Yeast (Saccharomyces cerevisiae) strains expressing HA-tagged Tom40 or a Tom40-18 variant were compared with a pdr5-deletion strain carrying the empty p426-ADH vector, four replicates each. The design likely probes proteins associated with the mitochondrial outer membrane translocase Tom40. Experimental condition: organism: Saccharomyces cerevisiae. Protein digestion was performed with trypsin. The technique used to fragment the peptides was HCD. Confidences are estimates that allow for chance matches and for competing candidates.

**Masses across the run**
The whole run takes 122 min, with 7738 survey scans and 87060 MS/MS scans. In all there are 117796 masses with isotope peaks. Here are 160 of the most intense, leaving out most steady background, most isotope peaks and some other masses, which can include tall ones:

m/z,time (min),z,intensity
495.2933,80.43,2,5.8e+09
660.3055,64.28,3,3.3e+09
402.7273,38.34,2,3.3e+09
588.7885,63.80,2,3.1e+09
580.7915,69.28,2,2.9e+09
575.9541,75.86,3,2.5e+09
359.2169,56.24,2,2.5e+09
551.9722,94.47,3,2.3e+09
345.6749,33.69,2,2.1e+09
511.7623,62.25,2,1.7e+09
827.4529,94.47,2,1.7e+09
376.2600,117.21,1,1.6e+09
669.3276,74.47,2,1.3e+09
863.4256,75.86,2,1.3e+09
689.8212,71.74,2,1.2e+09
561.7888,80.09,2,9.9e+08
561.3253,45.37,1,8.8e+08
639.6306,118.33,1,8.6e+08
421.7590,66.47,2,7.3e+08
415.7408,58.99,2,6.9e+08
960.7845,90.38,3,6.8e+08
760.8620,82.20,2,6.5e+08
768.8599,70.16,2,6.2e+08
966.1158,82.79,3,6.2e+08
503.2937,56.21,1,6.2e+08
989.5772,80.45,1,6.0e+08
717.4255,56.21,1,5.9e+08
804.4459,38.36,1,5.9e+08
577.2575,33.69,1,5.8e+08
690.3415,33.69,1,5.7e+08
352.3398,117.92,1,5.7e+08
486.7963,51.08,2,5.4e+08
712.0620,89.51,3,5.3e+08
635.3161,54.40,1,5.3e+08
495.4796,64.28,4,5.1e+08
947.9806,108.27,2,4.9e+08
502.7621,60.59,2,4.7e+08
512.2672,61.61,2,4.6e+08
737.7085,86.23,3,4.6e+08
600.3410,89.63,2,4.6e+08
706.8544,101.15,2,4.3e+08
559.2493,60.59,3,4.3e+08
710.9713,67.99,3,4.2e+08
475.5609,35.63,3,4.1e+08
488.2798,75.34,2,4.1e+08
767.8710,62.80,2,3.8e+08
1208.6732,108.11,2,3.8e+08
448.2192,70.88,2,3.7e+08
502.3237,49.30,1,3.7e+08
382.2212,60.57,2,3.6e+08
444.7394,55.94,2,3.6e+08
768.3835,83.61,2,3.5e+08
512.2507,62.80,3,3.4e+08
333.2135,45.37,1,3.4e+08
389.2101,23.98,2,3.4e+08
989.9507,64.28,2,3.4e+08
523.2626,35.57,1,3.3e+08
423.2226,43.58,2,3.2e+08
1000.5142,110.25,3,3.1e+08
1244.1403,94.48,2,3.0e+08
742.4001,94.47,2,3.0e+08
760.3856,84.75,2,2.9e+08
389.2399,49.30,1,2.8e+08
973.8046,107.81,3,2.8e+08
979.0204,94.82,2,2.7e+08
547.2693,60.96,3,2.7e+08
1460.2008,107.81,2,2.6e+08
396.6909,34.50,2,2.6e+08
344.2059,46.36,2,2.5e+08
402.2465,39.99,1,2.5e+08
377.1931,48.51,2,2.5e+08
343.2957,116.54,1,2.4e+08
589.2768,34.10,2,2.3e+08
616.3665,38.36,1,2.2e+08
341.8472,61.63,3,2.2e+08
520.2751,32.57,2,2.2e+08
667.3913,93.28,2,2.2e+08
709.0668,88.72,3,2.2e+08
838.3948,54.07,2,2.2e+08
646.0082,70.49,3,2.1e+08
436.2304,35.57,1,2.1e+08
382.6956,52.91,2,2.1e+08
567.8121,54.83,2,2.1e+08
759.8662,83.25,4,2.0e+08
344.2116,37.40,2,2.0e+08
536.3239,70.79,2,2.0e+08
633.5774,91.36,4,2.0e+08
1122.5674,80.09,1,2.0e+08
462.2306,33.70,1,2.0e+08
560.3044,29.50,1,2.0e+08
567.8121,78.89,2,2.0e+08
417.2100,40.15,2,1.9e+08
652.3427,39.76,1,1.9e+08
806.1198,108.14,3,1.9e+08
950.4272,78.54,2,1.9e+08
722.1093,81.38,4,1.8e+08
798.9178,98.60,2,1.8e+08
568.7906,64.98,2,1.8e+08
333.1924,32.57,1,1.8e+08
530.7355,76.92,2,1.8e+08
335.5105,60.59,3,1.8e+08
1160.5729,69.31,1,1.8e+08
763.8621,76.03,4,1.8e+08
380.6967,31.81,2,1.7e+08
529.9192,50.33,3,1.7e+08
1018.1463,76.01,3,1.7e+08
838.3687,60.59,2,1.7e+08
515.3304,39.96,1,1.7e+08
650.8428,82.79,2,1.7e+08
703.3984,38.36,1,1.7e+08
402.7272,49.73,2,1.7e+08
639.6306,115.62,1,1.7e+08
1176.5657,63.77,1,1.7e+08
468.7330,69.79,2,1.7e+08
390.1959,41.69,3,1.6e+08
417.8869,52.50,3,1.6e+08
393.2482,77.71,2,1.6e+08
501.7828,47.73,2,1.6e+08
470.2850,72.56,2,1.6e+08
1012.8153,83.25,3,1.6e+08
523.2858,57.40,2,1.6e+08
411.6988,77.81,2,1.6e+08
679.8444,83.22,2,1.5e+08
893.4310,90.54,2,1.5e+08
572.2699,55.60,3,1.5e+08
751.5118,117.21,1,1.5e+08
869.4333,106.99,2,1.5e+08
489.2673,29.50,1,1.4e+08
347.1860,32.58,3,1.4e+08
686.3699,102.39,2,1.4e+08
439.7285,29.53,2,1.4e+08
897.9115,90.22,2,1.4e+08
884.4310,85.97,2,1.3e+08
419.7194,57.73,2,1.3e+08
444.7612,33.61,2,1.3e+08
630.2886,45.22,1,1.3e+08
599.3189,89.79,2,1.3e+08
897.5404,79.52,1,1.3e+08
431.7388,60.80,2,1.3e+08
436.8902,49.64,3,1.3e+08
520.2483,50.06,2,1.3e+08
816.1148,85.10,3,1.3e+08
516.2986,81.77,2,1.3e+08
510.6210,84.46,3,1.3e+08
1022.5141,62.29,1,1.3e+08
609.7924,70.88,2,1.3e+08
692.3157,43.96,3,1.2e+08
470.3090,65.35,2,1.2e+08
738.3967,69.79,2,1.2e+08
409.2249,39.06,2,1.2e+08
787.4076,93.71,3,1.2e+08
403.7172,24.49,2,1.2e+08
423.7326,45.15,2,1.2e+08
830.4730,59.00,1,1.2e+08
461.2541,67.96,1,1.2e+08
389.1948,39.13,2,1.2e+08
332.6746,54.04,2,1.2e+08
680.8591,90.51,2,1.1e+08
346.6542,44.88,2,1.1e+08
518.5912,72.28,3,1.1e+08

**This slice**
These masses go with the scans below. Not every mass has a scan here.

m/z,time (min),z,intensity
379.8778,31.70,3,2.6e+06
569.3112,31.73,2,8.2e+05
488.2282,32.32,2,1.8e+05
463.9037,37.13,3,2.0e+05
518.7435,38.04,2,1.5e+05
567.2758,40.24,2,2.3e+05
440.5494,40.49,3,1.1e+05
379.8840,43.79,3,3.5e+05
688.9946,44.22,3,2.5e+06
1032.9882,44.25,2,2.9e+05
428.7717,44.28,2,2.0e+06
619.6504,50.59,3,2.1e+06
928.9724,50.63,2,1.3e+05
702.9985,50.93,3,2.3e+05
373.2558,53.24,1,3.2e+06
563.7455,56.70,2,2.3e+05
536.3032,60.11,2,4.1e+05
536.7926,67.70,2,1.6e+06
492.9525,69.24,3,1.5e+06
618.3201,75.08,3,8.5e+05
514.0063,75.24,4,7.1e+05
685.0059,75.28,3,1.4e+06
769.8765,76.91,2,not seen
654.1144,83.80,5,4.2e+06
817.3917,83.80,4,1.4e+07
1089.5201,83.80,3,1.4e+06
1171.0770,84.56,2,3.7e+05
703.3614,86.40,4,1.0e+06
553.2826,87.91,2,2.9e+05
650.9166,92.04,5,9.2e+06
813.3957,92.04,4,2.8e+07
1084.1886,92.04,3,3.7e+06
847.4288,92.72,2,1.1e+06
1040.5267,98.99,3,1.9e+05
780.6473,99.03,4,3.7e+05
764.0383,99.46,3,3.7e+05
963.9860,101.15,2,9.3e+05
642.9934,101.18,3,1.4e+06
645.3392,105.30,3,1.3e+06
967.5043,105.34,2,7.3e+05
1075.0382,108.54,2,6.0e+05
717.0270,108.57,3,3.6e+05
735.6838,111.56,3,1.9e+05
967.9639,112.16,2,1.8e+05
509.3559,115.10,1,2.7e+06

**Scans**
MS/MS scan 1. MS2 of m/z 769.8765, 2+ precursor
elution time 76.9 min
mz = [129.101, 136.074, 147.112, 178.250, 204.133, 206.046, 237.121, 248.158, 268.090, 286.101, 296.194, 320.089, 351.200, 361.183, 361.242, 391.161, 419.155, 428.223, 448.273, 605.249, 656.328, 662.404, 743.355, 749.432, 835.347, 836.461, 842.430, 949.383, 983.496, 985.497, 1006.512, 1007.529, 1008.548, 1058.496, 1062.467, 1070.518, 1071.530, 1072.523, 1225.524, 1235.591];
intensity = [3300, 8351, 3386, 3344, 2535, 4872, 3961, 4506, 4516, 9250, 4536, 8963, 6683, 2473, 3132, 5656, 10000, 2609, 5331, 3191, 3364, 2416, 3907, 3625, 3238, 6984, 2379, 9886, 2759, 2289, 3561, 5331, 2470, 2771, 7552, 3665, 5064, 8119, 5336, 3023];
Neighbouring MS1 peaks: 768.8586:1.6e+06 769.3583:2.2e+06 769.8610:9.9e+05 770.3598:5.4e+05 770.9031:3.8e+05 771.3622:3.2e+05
Marked peaks: [(949.383, "y8"), (136.074, "imm. Y"), (1062.467, "y9"), (1225.524, "y10"), (296.194, "b3-18"), (835.347, "y7")]
Suggested sequence: LSIYLNDENTNSR
Probability: 0.90

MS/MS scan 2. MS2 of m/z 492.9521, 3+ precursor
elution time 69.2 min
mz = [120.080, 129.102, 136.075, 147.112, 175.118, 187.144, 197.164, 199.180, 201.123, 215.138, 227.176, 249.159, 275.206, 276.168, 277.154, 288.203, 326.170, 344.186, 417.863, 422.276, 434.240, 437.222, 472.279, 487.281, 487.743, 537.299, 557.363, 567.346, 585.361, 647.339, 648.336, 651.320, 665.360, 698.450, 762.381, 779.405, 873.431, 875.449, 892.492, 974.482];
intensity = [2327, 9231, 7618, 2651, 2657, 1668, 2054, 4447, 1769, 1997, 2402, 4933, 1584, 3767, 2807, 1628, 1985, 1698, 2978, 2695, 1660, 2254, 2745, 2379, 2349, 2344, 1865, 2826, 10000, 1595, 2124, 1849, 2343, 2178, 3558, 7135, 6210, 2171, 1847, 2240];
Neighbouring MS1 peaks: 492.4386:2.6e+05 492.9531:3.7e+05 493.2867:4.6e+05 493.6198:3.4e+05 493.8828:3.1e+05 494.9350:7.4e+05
Marked peaks: [(585.361, "b5"), (129.102, "y1-18"), (779.405, "y6"), (199.180, "int LI-28"), (762.381, "y6-17"), (567.346, "b5-18"), (472.279, "b4"), (422.276, "y3"), (147.112, "y1"), (227.176, "int LI"), (487.281, "parent-17^3"), (537.299, "y4"), (665.360, "y5"), (120.080, "imm. F"), (698.450, "b6"), (875.449, "y7-17"), (648.336, "y5-17"), (215.138, "int TL"), (557.363, "a5"), (892.492, "y7"), (187.144, "int TL-28"), (647.339, "y5-18"), (275.206, "y2")]
Suggested sequence: KLETLINQDFKK
Probability: 0.99

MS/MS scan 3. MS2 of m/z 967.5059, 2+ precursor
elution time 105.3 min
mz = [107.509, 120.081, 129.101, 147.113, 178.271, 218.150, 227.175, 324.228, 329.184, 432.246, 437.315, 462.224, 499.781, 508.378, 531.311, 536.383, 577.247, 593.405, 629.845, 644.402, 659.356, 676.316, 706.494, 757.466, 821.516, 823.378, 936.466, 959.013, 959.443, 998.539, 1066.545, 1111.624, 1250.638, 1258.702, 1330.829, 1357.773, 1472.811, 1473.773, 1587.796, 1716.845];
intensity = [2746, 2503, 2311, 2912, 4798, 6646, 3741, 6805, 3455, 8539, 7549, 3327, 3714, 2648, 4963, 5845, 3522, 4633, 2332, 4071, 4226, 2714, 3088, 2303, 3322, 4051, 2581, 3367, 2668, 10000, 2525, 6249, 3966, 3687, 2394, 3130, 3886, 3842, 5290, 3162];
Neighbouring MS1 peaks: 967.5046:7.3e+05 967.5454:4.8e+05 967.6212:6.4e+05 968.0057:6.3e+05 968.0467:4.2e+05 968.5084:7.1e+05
Marked peaks: [(998.539, "b8"), (218.150, "y2"), (1111.624, "b9"), (1587.796, "b13"), (659.356, "b5"), (823.378, "y7"), (1472.811, "b12"), (499.781, "b8^2"), (1258.702, "b10"), (577.247, "y5"), (329.184, "y3-18"), (462.224, "y4"), (1716.845, "b14"), (1357.773, "b11"), (147.113, "y1"), (676.316, "y6"), (936.466, "y8"), (120.081, "imm. F"), (629.845, "b10^2"), (129.101, "y1-18")]
Suggested sequence: RFLQNPLEIFVDDEAK
Probability: 0.99

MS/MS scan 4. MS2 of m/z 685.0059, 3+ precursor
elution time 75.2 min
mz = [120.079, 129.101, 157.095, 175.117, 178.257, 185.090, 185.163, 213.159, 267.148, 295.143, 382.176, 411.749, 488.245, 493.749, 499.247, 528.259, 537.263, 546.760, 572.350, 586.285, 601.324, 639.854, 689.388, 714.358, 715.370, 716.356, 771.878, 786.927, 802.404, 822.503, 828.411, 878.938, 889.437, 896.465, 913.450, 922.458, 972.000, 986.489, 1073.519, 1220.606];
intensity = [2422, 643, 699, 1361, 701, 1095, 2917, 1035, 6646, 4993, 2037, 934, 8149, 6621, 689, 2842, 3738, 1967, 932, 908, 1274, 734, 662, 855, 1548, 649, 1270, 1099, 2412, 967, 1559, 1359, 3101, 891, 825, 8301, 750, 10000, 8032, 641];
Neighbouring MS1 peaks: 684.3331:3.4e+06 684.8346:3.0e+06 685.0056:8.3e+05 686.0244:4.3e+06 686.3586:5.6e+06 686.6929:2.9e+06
Marked peaks: [(175.117, "y1"), (822.503, "y7"), (411.749, "y7^2"), (572.350, "y5"), (896.465, "y17^2"), (639.854, "y12^2"), (689.388, "y13^2")]
Suggested sequence: SC[+71.0371]GYGHVGDGNIHLNIAVR
Probability: 0.90

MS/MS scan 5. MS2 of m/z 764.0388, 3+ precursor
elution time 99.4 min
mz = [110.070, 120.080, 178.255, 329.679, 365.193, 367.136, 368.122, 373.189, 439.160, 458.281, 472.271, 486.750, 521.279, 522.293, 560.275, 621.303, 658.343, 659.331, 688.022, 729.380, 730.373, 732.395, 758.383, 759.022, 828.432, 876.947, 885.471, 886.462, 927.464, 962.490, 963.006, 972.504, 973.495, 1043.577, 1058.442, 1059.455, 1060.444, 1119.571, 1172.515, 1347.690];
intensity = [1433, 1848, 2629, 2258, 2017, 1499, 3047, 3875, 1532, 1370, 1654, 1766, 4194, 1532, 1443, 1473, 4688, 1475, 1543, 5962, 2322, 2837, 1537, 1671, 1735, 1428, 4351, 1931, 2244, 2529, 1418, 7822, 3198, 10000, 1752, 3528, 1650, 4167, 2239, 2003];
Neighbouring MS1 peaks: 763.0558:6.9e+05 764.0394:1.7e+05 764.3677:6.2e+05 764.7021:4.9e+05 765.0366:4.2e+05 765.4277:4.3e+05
Marked peaks: [(972.504, "y10"), (729.380, "y7"), (658.343, "y6"), (885.471, "y9"), (521.279, "y5"), (1119.571, "y11"), (962.490, "y18^2"), (329.679, "y6^2"), (365.193, "y7^2"), (1347.690, "y13"), (120.080, "imm. F"), (486.750, "y10^2"), (367.136, "b3"), (110.070, "imm. H")]
Suggested sequence: DNHATYQLDLFSGVAHGFAAR
Probability: 0.99

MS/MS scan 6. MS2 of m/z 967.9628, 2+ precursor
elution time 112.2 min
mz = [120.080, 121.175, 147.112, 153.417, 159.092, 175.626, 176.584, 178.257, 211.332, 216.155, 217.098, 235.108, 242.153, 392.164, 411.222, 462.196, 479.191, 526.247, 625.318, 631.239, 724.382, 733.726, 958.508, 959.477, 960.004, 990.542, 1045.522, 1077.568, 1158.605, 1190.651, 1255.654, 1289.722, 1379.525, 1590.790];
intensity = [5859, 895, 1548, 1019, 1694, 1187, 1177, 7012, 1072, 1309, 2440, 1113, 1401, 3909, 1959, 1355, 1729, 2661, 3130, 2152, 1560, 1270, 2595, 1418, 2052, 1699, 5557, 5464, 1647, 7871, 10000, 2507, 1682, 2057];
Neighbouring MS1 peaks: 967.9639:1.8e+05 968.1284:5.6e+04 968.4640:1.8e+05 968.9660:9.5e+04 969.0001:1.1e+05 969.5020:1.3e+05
Marked peaks: none
Suggested sequence: unknown

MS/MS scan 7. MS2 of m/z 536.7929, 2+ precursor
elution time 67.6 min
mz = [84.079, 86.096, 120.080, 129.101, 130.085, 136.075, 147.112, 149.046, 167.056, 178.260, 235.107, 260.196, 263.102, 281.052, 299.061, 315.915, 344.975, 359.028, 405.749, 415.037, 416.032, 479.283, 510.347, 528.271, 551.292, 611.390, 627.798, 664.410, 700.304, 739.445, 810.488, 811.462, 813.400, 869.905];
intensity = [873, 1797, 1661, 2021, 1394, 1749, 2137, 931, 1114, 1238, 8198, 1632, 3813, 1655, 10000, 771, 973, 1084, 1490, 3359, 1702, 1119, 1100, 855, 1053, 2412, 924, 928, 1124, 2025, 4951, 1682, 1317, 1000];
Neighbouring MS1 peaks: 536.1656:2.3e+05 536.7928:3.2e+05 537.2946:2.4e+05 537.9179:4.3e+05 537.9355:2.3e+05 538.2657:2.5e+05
Marked peaks: [(235.107, "a2"), (810.488, "y7"), (263.102, "b2"), (611.390, "y5"), (147.112, "y1"), (739.445, "y6"), (86.096, "imm. L/I"), (120.080, "imm. F"), (260.196, "y2"), (405.749, "y7^2"), (130.085, "y1-17"), (813.400, "b7"), (700.304, "b6"), (479.283, "y8^2"), (510.347, "y4"), (528.271, "parent-17^2")]
Suggested sequence: DFAQTHILK
Probability: 0.99

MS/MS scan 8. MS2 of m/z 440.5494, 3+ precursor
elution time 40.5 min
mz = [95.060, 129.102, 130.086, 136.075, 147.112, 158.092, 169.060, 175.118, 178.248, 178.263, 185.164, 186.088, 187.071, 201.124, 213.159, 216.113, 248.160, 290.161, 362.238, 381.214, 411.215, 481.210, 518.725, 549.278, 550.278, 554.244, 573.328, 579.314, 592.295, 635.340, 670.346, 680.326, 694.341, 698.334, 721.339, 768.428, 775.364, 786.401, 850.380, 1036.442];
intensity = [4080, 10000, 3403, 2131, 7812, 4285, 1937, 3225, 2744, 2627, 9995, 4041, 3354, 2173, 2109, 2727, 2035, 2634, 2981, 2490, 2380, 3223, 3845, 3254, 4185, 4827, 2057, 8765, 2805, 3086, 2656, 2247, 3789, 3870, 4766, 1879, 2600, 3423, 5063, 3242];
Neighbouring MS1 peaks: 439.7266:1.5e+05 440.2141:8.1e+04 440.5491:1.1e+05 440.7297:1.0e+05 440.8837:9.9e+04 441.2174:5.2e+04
Marked peaks: [(129.102, "y1-18"), (185.164, "a2"), (147.112, "y1"), (850.380, "y7"), (554.244, "y10^2"), (721.339, "y6"), (518.725, "y9^2"), (130.086, "y1-17"), (1036.442, "y9"), (481.210, "y8-18^2"), (362.238, "y3"), (592.295, "y5"), (213.159, "b2")]
Suggested sequence: VLAGEEEDDSKK
Probability: 0.99

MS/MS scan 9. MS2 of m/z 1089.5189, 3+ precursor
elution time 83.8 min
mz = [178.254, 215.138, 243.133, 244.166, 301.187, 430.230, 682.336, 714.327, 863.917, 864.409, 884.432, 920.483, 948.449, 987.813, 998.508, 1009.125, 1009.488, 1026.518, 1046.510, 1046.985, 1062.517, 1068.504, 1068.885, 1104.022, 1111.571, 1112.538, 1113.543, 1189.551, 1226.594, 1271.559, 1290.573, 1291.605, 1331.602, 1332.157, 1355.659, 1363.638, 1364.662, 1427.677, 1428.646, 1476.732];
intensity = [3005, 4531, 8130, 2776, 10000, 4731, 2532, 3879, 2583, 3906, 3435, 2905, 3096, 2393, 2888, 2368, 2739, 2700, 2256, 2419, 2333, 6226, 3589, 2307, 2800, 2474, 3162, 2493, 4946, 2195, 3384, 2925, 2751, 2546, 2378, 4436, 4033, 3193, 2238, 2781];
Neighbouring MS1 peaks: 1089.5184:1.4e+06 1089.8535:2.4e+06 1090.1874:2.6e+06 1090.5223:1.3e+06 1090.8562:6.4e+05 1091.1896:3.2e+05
Marked peaks: [(301.187, "y3"), (243.133, "b2"), (1068.504, "y18-18^2"), (1226.594, "b11"), (430.230, "y4"), (215.138, "a2"), (1363.638, "y23^2"), (714.327, "y12^2"), (884.432, "y8-64"), (1290.573, "y11"), (1427.677, "y24^2"), (1113.543, "b10"), (948.449, "y8"), (998.508, "a9"), (1111.571, "y10-64"), (1476.732, "y13-64"), (244.166, "y2"), (1009.488, "b9-17"), (1026.518, "b9"), (863.917, "b15^2"), (1189.551, "y20^2"), (1355.659, "b12"), (1046.510, "b18^2")]
Suggested sequence: LELGQGQYHSIEHYALHDNIM[+15.9949]EEIEGPK
Probability: 0.99

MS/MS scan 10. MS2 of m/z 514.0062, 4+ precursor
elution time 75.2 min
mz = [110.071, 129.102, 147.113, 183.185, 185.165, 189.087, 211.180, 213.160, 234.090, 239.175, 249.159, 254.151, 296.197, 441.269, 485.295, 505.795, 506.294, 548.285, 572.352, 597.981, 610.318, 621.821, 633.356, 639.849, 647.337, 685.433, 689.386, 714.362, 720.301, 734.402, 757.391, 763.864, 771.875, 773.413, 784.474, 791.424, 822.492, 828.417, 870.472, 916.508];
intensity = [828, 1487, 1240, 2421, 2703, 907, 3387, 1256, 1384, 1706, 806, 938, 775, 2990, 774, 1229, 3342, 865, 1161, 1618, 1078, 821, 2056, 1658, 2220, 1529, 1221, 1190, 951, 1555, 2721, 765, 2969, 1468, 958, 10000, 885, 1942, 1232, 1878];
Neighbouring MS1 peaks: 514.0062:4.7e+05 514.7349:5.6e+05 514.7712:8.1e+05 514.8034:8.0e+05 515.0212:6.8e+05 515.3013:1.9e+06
Same neutral mass as scan 4, at another charge and at about the same time. Shared peaks include scan 4's y5, y7, y12^2 and y13^2.
Marked peaks: [(639.849, "y12^2"), (597.981, "y17^3"), (685.433, "y6"), (234.090, "a2"), (689.386, "y13^2"), (572.352, "y5"), (822.492, "y7"), (110.071, "imm. H")]
Suggested sequence: SC[+71.0371]GYGHVGDGNIHLNIAVR
Probability: 0.90

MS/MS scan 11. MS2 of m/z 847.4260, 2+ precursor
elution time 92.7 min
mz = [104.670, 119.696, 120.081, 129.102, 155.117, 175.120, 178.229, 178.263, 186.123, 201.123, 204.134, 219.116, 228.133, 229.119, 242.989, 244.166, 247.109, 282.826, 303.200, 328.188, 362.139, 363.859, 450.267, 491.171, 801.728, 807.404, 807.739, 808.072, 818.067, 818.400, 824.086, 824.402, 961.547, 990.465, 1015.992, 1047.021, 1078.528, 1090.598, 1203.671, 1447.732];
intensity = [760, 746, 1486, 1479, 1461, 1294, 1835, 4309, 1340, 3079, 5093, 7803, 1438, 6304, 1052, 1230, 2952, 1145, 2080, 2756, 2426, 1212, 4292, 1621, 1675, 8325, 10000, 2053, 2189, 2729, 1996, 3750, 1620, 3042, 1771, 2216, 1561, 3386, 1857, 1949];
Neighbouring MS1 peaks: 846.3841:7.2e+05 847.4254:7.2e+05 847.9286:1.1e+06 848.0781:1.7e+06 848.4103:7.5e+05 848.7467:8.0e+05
Marked peaks: [(219.116, "a2"), (204.134, "y2"), (450.267, "y4"), (1090.598, "y10"), (247.109, "b2"), (362.139, "b3"), (303.200, "y3"), (1447.732, "y13"), (1203.671, "y11"), (961.547, "y9"), (120.081, "imm. F"), (129.102, "y1-18"), (186.123, "y2-18")]
Suggested sequence: M[+15.9949]VDELENNGLIFVGK
Probability: 0.99

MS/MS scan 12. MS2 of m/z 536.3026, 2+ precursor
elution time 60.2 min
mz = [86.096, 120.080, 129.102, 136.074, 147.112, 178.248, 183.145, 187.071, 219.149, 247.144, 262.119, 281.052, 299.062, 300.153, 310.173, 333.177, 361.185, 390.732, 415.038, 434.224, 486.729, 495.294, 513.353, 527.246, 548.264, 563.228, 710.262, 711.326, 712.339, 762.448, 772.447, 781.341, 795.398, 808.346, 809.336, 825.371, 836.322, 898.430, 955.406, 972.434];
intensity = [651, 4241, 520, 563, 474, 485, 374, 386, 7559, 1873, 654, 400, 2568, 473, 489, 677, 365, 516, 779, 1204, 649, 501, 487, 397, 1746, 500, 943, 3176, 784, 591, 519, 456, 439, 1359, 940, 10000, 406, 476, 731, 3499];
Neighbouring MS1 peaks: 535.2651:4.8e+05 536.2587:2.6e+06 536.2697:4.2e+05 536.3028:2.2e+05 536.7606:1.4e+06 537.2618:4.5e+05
Marked peaks: [(86.096, "imm. L/I"), (129.102, "y1-18"), (772.447, "y6"), (513.353, "y4"), (147.112, "y1"), (300.153, "b3"), (187.071, "b2")]
Suggested sequence: DALMQPIRK
Probability: 0.90

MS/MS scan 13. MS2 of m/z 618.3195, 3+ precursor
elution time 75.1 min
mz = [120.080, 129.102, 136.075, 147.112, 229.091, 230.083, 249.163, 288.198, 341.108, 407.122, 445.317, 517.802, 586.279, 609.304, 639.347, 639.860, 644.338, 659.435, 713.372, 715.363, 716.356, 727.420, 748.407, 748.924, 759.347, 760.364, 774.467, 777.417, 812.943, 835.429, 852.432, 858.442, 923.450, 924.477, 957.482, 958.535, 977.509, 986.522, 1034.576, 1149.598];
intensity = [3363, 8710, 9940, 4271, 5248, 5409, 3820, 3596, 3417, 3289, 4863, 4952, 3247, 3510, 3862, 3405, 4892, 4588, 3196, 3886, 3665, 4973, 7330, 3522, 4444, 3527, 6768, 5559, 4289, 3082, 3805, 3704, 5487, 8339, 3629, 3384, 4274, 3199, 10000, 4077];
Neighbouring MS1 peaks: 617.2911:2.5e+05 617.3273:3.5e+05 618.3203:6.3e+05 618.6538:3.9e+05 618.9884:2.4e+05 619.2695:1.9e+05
Marked peaks: [(1034.576, "y9"), (136.075, "imm. Y"), (129.102, "y1-18"), (748.407, "y13^2"), (774.467, "y7"), (229.091, "b2"), (517.802, "y9^2"), (445.317, "y4"), (659.435, "y6"), (812.943, "y14^2"), (147.112, "y1"), (1149.598, "y10"), (639.347, "y11^2"), (341.108, "b3-17"), (120.080, "imm. F")]
Suggested sequence: NNEAFKDPYDTLGLKK
Probability: 0.99

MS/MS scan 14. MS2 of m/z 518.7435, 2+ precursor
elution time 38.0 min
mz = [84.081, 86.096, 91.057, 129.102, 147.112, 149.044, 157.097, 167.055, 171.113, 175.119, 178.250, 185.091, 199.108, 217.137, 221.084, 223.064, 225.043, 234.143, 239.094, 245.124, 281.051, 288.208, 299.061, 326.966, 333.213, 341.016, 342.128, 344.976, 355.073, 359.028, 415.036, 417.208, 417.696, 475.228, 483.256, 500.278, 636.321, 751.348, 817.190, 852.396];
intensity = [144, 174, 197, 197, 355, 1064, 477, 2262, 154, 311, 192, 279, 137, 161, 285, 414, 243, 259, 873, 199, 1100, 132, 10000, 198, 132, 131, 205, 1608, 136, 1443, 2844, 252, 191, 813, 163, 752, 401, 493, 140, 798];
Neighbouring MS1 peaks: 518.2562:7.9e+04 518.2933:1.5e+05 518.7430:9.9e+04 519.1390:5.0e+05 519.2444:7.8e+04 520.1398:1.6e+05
Marked peaks: [(475.228, "y9^2"), (852.396, "y8"), (751.348, "y7"), (157.097, "a2"), (636.321, "y6"), (147.112, "y1"), (185.091, "b2"), (234.143, "y2"), (129.102, "y1-18"), (417.696, "y8-18^2"), (84.081, "imm. K-17"), (333.213, "y3")]
Suggested sequence: SPTDTSDVSK
Probability: 0.90

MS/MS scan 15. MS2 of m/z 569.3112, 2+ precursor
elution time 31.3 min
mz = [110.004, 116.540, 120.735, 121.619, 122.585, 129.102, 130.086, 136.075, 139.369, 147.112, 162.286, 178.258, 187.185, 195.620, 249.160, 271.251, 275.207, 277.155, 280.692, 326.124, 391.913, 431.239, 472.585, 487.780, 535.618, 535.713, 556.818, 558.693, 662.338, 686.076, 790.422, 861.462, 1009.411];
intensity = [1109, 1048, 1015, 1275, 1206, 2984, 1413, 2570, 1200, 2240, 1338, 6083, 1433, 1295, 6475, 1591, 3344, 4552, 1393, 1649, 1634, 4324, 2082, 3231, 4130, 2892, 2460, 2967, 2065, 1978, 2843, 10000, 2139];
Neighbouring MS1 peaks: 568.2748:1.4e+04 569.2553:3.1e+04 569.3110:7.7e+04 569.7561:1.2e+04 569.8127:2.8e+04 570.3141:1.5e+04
Marked peaks: [(861.462, "y7"), (249.160, "a2"), (277.155, "b2"), (431.239, "y7^2"), (275.207, "y2"), (487.780, "y8^2"), (129.102, "y1-18"), (790.422, "y6"), (136.075, "imm. Y"), (147.112, "y1"), (662.338, "y5"), (130.086, "y1-17")]
Suggested sequence: YLAKEEEKK
Probability: 0.99

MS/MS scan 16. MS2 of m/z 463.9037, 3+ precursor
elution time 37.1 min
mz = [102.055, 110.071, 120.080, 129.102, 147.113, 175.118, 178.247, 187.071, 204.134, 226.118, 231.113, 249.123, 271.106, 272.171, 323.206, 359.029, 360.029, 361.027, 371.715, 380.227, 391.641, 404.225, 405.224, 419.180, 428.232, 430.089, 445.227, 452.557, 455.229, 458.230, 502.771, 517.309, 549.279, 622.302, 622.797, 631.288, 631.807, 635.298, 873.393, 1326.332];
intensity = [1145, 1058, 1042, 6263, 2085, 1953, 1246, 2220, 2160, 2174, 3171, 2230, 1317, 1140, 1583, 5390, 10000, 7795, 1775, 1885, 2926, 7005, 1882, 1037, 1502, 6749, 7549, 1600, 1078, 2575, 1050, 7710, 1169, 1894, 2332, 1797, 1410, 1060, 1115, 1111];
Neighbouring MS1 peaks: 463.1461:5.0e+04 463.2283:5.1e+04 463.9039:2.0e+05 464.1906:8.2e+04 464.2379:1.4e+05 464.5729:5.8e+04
Marked peaks: [(517.309, "y4"), (404.225, "y3"), (458.230, "parent-17^3"), (622.797, "y10-17^2"), (175.118, "y1"), (622.302, "y10-18^2"), (380.227, "y6^2"), (371.715, "y6-17^2"), (323.206, "y5^2"), (102.055, "imm. E"), (873.393, "b7")]
Suggested sequence: KEEEDNKLTQR
Probability: 0.99

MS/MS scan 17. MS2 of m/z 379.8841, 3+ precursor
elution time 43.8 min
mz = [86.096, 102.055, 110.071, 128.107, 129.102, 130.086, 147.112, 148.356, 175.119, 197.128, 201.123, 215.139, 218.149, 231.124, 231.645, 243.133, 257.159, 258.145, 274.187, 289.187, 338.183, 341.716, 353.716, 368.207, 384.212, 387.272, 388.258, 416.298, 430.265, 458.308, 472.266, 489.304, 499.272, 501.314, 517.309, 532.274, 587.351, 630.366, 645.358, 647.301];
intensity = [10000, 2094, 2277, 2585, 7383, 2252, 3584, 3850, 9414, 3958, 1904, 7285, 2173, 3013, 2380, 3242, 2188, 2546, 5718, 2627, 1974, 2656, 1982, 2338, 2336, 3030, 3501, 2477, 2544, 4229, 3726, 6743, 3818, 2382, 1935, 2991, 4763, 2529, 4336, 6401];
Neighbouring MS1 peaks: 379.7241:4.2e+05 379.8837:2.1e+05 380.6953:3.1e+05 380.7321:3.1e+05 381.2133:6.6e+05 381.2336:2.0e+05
Marked peaks: [(86.096, "imm. L/I"), (175.119, "y1"), (215.139, "a2"), (274.187, "y2"), (243.133, "b2"), (387.272, "y3"), (501.314, "y4"), (384.212, "y6^2"), (110.071, "imm. H"), (257.159, "y2-17"), (102.055, "a1")]
Suggested sequence: ELKHENIVR
Probability: 0.99

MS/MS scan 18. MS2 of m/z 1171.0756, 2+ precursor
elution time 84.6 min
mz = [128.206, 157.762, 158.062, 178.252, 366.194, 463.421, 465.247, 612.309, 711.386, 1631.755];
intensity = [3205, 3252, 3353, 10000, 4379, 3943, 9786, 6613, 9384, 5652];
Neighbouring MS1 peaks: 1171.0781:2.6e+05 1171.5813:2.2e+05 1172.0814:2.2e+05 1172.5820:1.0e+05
Marked peaks: [(465.247, "b4"), (711.386, "b6"), (612.309, "b5")]
Suggested sequence: [+42.0106]-ATLHFVPQHEEEQVYSISGK
Probability: 0.60
Competing matches: something unlisted - 0.40

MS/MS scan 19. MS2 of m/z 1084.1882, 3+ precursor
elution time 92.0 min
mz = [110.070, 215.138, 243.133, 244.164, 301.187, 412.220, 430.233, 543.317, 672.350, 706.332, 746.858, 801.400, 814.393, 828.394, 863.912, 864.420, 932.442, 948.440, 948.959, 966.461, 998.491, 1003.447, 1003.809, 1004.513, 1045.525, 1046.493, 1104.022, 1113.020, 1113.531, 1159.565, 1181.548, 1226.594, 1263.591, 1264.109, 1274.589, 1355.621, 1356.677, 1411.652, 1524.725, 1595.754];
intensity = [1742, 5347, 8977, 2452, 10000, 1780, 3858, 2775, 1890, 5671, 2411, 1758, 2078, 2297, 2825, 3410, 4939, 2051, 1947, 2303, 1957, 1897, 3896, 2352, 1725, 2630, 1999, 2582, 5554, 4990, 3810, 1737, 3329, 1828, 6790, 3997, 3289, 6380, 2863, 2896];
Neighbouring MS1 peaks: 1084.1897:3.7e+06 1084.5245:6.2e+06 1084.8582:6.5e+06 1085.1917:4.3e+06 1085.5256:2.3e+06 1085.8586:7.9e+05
Against scan 9, the neutral mass is about 15.99 Da lighter. Shared peaks include scan 9's b2, b10, b11, b15^2, b18^2, y2, y3 and y4. Shifted by that mass, divided by the ion's charge: scan 9's y8 to 932.442, y11 to 1274.589, y12^2 to 706.332, y20^2 to 1181.548, y23^2 to 1355.621.
Marked peaks: [(301.187, "y3"), (243.133, "b2"), (1274.589, "y11"), (1411.652, "y12"), (706.332, "y12^2"), (1113.531, "b10"), (215.138, "a2"), (1159.565, "y10"), (932.442, "y8"), (1355.621, "y23^2"), (430.233, "y4"), (1181.548, "y20^2"), (864.420, "b15^2 isotope"), (1595.754, "y14"), (1524.725, "y13"), (863.912, "b15^2"), (543.317, "y5"), (1046.493, "b18^2"), (1113.020, "y19^2"), (244.164, "y2"), (746.858, "b13^2"), (828.394, "b14^2"), (948.440, "y16^2"), (1104.022, "y19-18^2"), (672.350, "y6"), (412.220, "y4-18"), (801.400, "y7"), (110.070, "imm. H"), (1226.594, "b11"), (1045.525, "y9")]
Suggested sequence: LELGQGQYHSIEHYALHDNIMEEIEGPK
Probability: 0.99

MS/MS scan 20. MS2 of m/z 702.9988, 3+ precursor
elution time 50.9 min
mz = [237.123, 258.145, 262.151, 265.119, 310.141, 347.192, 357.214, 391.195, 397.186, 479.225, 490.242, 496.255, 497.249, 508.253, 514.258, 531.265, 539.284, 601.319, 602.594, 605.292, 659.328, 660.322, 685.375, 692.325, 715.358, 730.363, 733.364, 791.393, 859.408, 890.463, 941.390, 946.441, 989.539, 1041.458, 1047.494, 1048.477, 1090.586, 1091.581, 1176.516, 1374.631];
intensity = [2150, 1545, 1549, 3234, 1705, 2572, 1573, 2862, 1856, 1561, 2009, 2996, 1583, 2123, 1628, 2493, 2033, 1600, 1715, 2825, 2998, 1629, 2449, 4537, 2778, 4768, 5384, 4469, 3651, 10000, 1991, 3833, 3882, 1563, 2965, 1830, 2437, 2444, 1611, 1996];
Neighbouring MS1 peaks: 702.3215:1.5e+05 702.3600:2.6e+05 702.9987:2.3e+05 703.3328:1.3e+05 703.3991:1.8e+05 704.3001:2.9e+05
Marked peaks: [(733.364, "b6"), (730.363, "y6"), (946.441, "y8"), (859.408, "y7"), (659.328, "y5"), (1047.494, "y9"), (715.358, "b6-18"), (531.265, "y4"), (508.253, "b4"), (490.242, "b4-18"), (1374.631, "y12"), (1176.516, "y10")]
Suggested sequence: [+42.0106]-LHTNPQPTETSEAQNQNR
Probability: 0.85
Competing matches: something unlisted - 0.15

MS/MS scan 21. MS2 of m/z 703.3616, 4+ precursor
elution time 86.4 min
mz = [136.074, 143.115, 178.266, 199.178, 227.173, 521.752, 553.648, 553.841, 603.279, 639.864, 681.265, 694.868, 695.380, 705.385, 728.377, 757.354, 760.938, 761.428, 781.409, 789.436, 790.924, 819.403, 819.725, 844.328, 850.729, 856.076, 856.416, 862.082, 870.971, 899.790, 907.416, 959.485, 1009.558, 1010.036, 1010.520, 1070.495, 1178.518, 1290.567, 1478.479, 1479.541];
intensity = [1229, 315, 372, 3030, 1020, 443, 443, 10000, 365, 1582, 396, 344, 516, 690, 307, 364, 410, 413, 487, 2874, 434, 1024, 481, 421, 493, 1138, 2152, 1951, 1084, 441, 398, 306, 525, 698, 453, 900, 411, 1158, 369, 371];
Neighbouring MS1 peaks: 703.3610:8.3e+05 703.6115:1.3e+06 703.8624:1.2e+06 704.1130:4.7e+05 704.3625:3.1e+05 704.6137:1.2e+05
Marked peaks: [(553.841, "y10^2"), (199.178, "a2"), (789.436, "y15^2"), (862.082, "y23^3"), (639.864, "y12^2"), (136.074, "imm. Y"), (1290.567, "b11"), (870.971, "y16^2"), (227.173, "b2"), (1070.495, "b9"), (695.380, "y13-18^2"), (899.790, "y24^3"), (760.938, "y14^2"), (907.416, "b8")]
Suggested sequence: LIENADHNYYGIEGDPNALGLPIRR
Probability: 0.90

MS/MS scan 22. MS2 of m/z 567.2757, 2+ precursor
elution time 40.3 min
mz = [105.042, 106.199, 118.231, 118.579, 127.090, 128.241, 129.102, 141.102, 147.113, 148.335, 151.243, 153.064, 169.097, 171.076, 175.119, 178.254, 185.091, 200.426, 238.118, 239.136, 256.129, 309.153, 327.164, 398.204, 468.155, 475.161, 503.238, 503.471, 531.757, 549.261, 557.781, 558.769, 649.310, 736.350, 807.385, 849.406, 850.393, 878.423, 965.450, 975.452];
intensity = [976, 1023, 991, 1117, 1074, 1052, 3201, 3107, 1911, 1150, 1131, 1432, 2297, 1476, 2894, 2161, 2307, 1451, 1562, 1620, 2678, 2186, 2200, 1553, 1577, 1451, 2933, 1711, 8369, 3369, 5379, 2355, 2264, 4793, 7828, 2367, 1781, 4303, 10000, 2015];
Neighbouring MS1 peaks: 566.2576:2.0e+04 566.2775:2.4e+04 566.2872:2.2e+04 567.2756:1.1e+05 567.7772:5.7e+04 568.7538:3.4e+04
Marked peaks: [(965.450, "y10"), (531.757, "y11^2"), (807.385, "y8"), (736.350, "y7"), (878.423, "y9"), (129.102, "y1-18"), (141.102, "a2"), (256.129, "b3"), (185.091, "int PS"), (169.097, "b2"), (649.310, "y6"), (327.164, "b4"), (309.153, "b4-18"), (147.113, "y1"), (238.118, "b3-18"), (398.204, "b5")]
Suggested sequence: APSAASSVDNSK
Probability: 0.99

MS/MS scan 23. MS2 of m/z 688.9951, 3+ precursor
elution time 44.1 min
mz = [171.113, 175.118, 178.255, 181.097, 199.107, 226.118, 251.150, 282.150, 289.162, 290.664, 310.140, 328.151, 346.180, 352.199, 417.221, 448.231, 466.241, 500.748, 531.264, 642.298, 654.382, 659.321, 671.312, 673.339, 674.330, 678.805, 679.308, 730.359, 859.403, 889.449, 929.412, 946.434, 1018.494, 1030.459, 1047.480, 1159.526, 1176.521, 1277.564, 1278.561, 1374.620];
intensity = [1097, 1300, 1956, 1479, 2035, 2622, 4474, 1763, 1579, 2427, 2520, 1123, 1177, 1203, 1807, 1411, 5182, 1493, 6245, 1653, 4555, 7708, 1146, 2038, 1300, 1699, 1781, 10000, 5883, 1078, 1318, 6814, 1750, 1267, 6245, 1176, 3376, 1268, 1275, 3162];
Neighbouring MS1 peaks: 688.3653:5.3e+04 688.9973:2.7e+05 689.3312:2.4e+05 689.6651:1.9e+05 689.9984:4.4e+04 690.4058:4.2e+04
Compared with scan 20, the neutral mass is about 42.01 Da lighter. Shared peaks include scan 20's y4, y5, y6, y7, y8, y9, y10 and y12. Moved by the same mass: that scan's b4 to 466.241.
Marked peaks: [(730.359, "y6"), (659.321, "y5"), (946.434, "y8"), (531.264, "y4"), (1047.480, "y9"), (859.403, "y7"), (466.241, "b4"), (251.150, "b2"), (1176.521, "y10"), (1374.620, "y12"), (226.118, "int PQ"), (310.140, "int PTE-18"), (673.339, "b6-18"), (199.107, "int PT"), (417.221, "y3"), (679.308, "y12-17^2"), (282.150, "b5^2"), (1018.494, "b9"), (678.805, "y12-18^2"), (642.298, "y5-17"), (289.162, "y2"), (500.748, "b9-18^2"), (181.097, "int PT-18"), (448.231, "b4-18"), (929.412, "y8-17"), (175.118, "y1"), (674.330, "b6-17"), (1278.561, "y11 isotope"), (1277.564, "y11"), (1030.459, "y9-17"), (352.199, "b3"), (346.180, "b6^2"), (328.151, "int PTE"), (171.113, "int PT-28"), (889.449, "b8")]
Suggested sequence: LHTNPQPTETSEAQNQNR
Probability: 0.99

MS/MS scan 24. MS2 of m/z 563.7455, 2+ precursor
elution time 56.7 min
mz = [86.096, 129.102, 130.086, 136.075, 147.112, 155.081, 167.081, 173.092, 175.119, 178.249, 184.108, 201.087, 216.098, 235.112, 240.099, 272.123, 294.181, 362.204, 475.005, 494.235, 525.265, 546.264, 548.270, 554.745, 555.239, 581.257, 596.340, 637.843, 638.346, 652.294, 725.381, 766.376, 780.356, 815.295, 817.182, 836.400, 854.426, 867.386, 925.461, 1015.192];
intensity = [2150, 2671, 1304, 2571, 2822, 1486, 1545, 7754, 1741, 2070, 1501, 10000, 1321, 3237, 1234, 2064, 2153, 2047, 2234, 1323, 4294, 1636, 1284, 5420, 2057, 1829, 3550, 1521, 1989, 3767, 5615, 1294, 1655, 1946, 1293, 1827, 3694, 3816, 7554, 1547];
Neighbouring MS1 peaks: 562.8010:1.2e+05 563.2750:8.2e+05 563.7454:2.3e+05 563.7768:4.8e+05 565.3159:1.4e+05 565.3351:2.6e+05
Marked peaks: [(554.745, "parent-18^2"), (867.386, "y9"), (652.294, "y6"), (147.112, "y1"), (129.102, "y1-18"), (294.181, "y2"), (555.239, "parent-17^2"), (815.295, "b9-18"), (581.257, "y5"), (780.356, "y8"), (216.098, "int SGA"), (130.086, "y1-17")]
Suggested sequence: QMSGAAGDDFK
Probability: 0.99
Looks chimeric with: AEAESLYQSK, charge 2, m/z 563.28; its peaks: b2 201.087, b3 272.123, y3 362.204, y4 525.265, y6 725.381, y7 854.426, y8 925.461

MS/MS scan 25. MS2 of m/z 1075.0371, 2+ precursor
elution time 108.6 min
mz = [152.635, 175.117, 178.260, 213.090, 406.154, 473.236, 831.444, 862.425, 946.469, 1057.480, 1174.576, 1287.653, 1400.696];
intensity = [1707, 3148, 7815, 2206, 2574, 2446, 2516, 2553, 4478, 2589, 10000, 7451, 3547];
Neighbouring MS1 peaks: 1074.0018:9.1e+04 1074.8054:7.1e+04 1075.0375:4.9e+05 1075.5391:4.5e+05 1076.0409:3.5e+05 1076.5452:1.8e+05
Marked peaks: [(1174.576, "y10"), (1287.653, "y11"), (946.469, "y8"), (175.117, "y1"), (1057.480, "y9-18"), (862.425, "b7"), (831.444, "y7"), (473.236, "b4-18"), (213.090, "b2-18")]
Suggested sequence: ETLFEELLVEDQTLAQDR
Probability: 0.90

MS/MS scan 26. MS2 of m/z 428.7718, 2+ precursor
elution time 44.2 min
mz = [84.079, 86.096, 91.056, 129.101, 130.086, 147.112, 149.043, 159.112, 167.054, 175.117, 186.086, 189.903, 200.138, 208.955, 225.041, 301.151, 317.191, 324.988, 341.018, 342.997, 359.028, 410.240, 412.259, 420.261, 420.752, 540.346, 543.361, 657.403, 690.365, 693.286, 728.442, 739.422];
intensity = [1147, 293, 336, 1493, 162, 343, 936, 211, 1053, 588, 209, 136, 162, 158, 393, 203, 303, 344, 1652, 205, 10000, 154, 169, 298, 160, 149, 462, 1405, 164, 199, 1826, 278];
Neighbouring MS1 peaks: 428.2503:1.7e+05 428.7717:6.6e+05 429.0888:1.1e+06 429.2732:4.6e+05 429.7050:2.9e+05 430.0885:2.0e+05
Marked peaks: [(728.442, "y7"), (657.403, "y6"), (84.079, "imm. K-17"), (175.117, "y1"), (543.361, "y5"), (317.191, "y3"), (420.261, "parent-17^2"), (86.096, "imm. L/I"), (200.138, "b2"), (410.240, "b4-17"), (540.346, "b5")]
Suggested sequence: KANIIAAR
Probability: 0.99

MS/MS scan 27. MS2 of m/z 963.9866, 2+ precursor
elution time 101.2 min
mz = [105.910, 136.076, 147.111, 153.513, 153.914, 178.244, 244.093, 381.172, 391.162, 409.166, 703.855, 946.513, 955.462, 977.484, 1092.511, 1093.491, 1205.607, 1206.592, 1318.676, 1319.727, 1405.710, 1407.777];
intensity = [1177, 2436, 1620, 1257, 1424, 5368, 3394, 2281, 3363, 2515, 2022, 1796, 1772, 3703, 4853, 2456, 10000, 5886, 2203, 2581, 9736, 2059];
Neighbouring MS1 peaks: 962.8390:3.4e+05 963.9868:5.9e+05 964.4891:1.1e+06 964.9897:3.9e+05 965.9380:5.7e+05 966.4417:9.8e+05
Marked peaks: [(1405.710, "y12"), (1092.511, "y9"), (977.484, "y8"), (244.093, "b3-18"), (391.162, "b4-18"), (409.166, "b4"), (381.172, "a4"), (1318.676, "y11"), (955.462, "parent-17^2"), (147.111, "y1")]
Suggested sequence: SSSFISILDDETRDTLK
Probability: 0.90

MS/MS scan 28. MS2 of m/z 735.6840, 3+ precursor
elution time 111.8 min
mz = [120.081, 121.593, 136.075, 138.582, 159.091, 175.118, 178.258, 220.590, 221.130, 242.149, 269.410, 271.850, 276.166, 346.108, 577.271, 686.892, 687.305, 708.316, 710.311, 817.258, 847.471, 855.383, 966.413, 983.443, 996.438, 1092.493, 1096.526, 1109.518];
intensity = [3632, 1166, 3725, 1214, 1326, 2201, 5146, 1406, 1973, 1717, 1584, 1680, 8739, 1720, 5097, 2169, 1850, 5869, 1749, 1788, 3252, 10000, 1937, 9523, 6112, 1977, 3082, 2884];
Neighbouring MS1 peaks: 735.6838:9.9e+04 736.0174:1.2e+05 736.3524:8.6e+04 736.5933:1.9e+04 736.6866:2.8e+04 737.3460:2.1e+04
Marked peaks: [(855.383, "y6"), (983.443, "y7"), (276.166, "y2"), (996.438, "b8"), (708.316, "y5"), (577.271, "y4"), (136.075, "imm. Y"), (120.081, "imm. F"), (1096.526, "y8"), (1109.518, "b9"), (175.118, "y1"), (1092.493, "b9-17"), (966.413, "y7-17"), (687.305, "b6-17"), (242.149, "int IQ"), (159.091, "imm. W")]
Suggested sequence: QVLDM[+15.9949]TYELIQFMWDTR
Probability: 0.99

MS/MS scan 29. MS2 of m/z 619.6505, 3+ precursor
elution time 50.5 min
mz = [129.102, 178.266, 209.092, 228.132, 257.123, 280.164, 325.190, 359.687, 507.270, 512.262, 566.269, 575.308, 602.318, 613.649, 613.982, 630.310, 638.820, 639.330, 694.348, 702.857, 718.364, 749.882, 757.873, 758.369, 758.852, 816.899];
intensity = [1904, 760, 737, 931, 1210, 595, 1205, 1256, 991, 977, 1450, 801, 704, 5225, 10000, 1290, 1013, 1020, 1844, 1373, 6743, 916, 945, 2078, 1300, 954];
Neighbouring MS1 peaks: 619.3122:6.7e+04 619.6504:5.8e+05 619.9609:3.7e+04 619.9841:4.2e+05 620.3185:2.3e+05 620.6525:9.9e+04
Marked peaks: [(613.982, "parent-17^3"), (718.364, "y7"), (613.649, "parent-18^3"), (758.369, "y14-17^2"), (694.348, "y13-17^2"), (702.857, "y13^2"), (630.310, "y12-17^2"), (359.687, "y7^2"), (325.190, "b3"), (638.820, "y12^2"), (507.270, "y5"), (757.873, "y14-18^2"), (209.092, "b2-17")]
Suggested sequence: QPVQQQQSSKPNFGAGR
Probability: 0.90

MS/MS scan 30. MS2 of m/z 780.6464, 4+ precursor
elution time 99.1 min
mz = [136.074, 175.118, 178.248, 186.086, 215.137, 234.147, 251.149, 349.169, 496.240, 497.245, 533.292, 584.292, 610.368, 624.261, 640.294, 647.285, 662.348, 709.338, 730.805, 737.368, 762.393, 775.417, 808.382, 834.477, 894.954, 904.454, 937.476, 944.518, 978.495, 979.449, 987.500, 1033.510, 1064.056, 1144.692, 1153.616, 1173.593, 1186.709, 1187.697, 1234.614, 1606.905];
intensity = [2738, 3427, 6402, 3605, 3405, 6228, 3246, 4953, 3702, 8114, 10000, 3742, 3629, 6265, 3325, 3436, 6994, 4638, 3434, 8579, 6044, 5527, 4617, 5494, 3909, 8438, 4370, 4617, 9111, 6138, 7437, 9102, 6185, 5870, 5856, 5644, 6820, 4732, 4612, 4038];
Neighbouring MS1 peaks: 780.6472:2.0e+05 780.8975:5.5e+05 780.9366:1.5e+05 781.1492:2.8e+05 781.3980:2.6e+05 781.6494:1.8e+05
Marked peaks: [(533.292, "y5"), (978.495, "b21-18^2"), (1033.510, "y9"), (737.368, "b8"), (904.454, "y8"), (497.245, "b11^2"), (987.500, "b21^2"), (662.348, "y6"), (234.147, "y2"), (1064.056, "y20^2"), (775.417, "y7"), (349.169, "y3"), (808.382, "b9"), (251.149, "b2")]
Suggested sequence: HISGDGGLANAAAIAHPSFVSIEEIEAIDSK
Probability: 0.90

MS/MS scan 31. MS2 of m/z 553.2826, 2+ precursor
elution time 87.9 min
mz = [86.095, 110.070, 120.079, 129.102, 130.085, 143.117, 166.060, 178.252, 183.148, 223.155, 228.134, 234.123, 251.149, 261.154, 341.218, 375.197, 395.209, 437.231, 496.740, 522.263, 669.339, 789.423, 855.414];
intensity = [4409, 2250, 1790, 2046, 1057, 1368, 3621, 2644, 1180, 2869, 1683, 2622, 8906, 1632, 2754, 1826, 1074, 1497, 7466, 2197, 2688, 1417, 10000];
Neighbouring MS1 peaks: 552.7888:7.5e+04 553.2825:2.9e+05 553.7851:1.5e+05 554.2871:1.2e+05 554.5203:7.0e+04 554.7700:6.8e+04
Marked peaks: [(855.414, "y7"), (251.149, "b2"), (496.740, "y8^2"), (86.095, "imm. L/I"), (223.155, "a2"), (669.339, "y6"), (110.070, "imm. H"), (522.263, "y5"), (129.102, "y1-18"), (375.197, "y4"), (120.079, "imm. F"), (261.154, "y3"), (437.231, "b3"), (130.085, "y1-17")]
Suggested sequence: LHWFFNGGK
Probability: 0.99

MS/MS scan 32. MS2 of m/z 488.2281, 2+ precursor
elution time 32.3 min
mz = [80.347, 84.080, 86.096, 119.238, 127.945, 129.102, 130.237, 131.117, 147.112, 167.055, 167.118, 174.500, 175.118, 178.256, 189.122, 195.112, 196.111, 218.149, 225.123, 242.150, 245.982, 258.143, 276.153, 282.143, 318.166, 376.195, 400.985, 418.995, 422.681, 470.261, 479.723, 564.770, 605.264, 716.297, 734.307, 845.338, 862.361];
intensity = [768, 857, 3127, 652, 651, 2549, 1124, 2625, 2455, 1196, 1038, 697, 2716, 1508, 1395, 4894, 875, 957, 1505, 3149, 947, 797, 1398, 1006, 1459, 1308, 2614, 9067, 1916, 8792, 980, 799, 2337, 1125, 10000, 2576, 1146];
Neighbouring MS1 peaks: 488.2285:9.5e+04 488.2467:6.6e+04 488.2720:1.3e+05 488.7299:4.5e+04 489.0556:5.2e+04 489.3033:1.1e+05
Marked peaks: [(734.307, "y6"), (242.150, "b2"), (86.096, "imm. L/I"), (175.118, "y1"), (845.338, "y7-17"), (605.264, "y5"), (422.681, "y7-18^2"), (225.123, "b2-17"), (376.195, "y3"), (862.361, "y7"), (716.297, "y6-18")]
Suggested sequence: LQENDSNR
Probability: 0.99

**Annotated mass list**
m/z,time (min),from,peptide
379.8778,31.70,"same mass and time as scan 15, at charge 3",YLAKEEEKK
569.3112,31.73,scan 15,YLAKEEEKK
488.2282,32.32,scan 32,LQENDSNR
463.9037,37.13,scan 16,KEEEDNKLTQR
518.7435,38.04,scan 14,SPTDTSDVSK
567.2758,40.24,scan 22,APSAASSVDNSK
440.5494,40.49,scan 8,VLAGEEEDDSKK
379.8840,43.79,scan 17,ELKHENIVR
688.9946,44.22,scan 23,LHTNPQPTETSEAQNQNR
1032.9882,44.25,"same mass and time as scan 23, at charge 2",LHTNPQPTETSEAQNQNR
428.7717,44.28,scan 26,KANIIAAR
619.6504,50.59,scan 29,QPVQQQQSSKPNFGAGR
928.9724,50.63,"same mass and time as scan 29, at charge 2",QPVQQQQSSKPNFGAGR
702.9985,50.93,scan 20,[+42.0106]-LHTNPQPTETSEAQNQNR
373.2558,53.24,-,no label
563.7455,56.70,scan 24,QMSGAAGDDFK
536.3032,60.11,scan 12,DALMQPIRK
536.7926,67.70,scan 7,DFAQTHILK
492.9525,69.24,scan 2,KLETLINQDFKK
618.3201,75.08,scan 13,NNEAFKDPYDTLGLKK
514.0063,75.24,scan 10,SC[+71.0371]GYGHVGDGNIHLNIAVR
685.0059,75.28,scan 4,SC[+71.0371]GYGHVGDGNIHLNIAVR
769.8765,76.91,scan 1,LSIYLNDENTNSR
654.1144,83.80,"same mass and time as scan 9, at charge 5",LELGQGQYHSIEHYALHDNIM[+15.9949]EEIEGPK
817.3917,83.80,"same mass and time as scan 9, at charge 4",LELGQGQYHSIEHYALHDNIM[+15.9949]EEIEGPK
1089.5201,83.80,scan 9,LELGQGQYHSIEHYALHDNIM[+15.9949]EEIEGPK
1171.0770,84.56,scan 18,[+42.0106]-ATLHFVPQHEEEQVYSISGK (uncertain)
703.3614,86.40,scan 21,LIENADHNYYGIEGDPNALGLPIRR
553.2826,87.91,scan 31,LHWFFNGGK
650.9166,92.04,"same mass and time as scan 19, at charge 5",LELGQGQYHSIEHYALHDNIMEEIEGPK
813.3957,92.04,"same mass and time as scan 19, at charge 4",LELGQGQYHSIEHYALHDNIMEEIEGPK
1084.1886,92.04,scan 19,LELGQGQYHSIEHYALHDNIMEEIEGPK
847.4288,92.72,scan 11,M[+15.9949]VDELENNGLIFVGK
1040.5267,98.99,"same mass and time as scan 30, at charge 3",HISGDGGLANAAAIAHPSFVSIEEIEAIDSK
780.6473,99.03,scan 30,HISGDGGLANAAAIAHPSFVSIEEIEAIDSK
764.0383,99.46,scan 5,DNHATYQLDLFSGVAHGFAAR
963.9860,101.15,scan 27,SSSFISILDDETRDTLK
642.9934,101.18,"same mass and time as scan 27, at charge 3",SSSFISILDDETRDTLK
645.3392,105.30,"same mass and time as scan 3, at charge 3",RFLQNPLEIFVDDEAK
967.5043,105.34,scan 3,RFLQNPLEIFVDDEAK
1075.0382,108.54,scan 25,ETLFEELLVEDQTLAQDR
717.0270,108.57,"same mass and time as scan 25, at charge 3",ETLFEELLVEDQTLAQDR
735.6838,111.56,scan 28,QVLDM[+15.9949]TYELIQFMWDTR
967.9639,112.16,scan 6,no label
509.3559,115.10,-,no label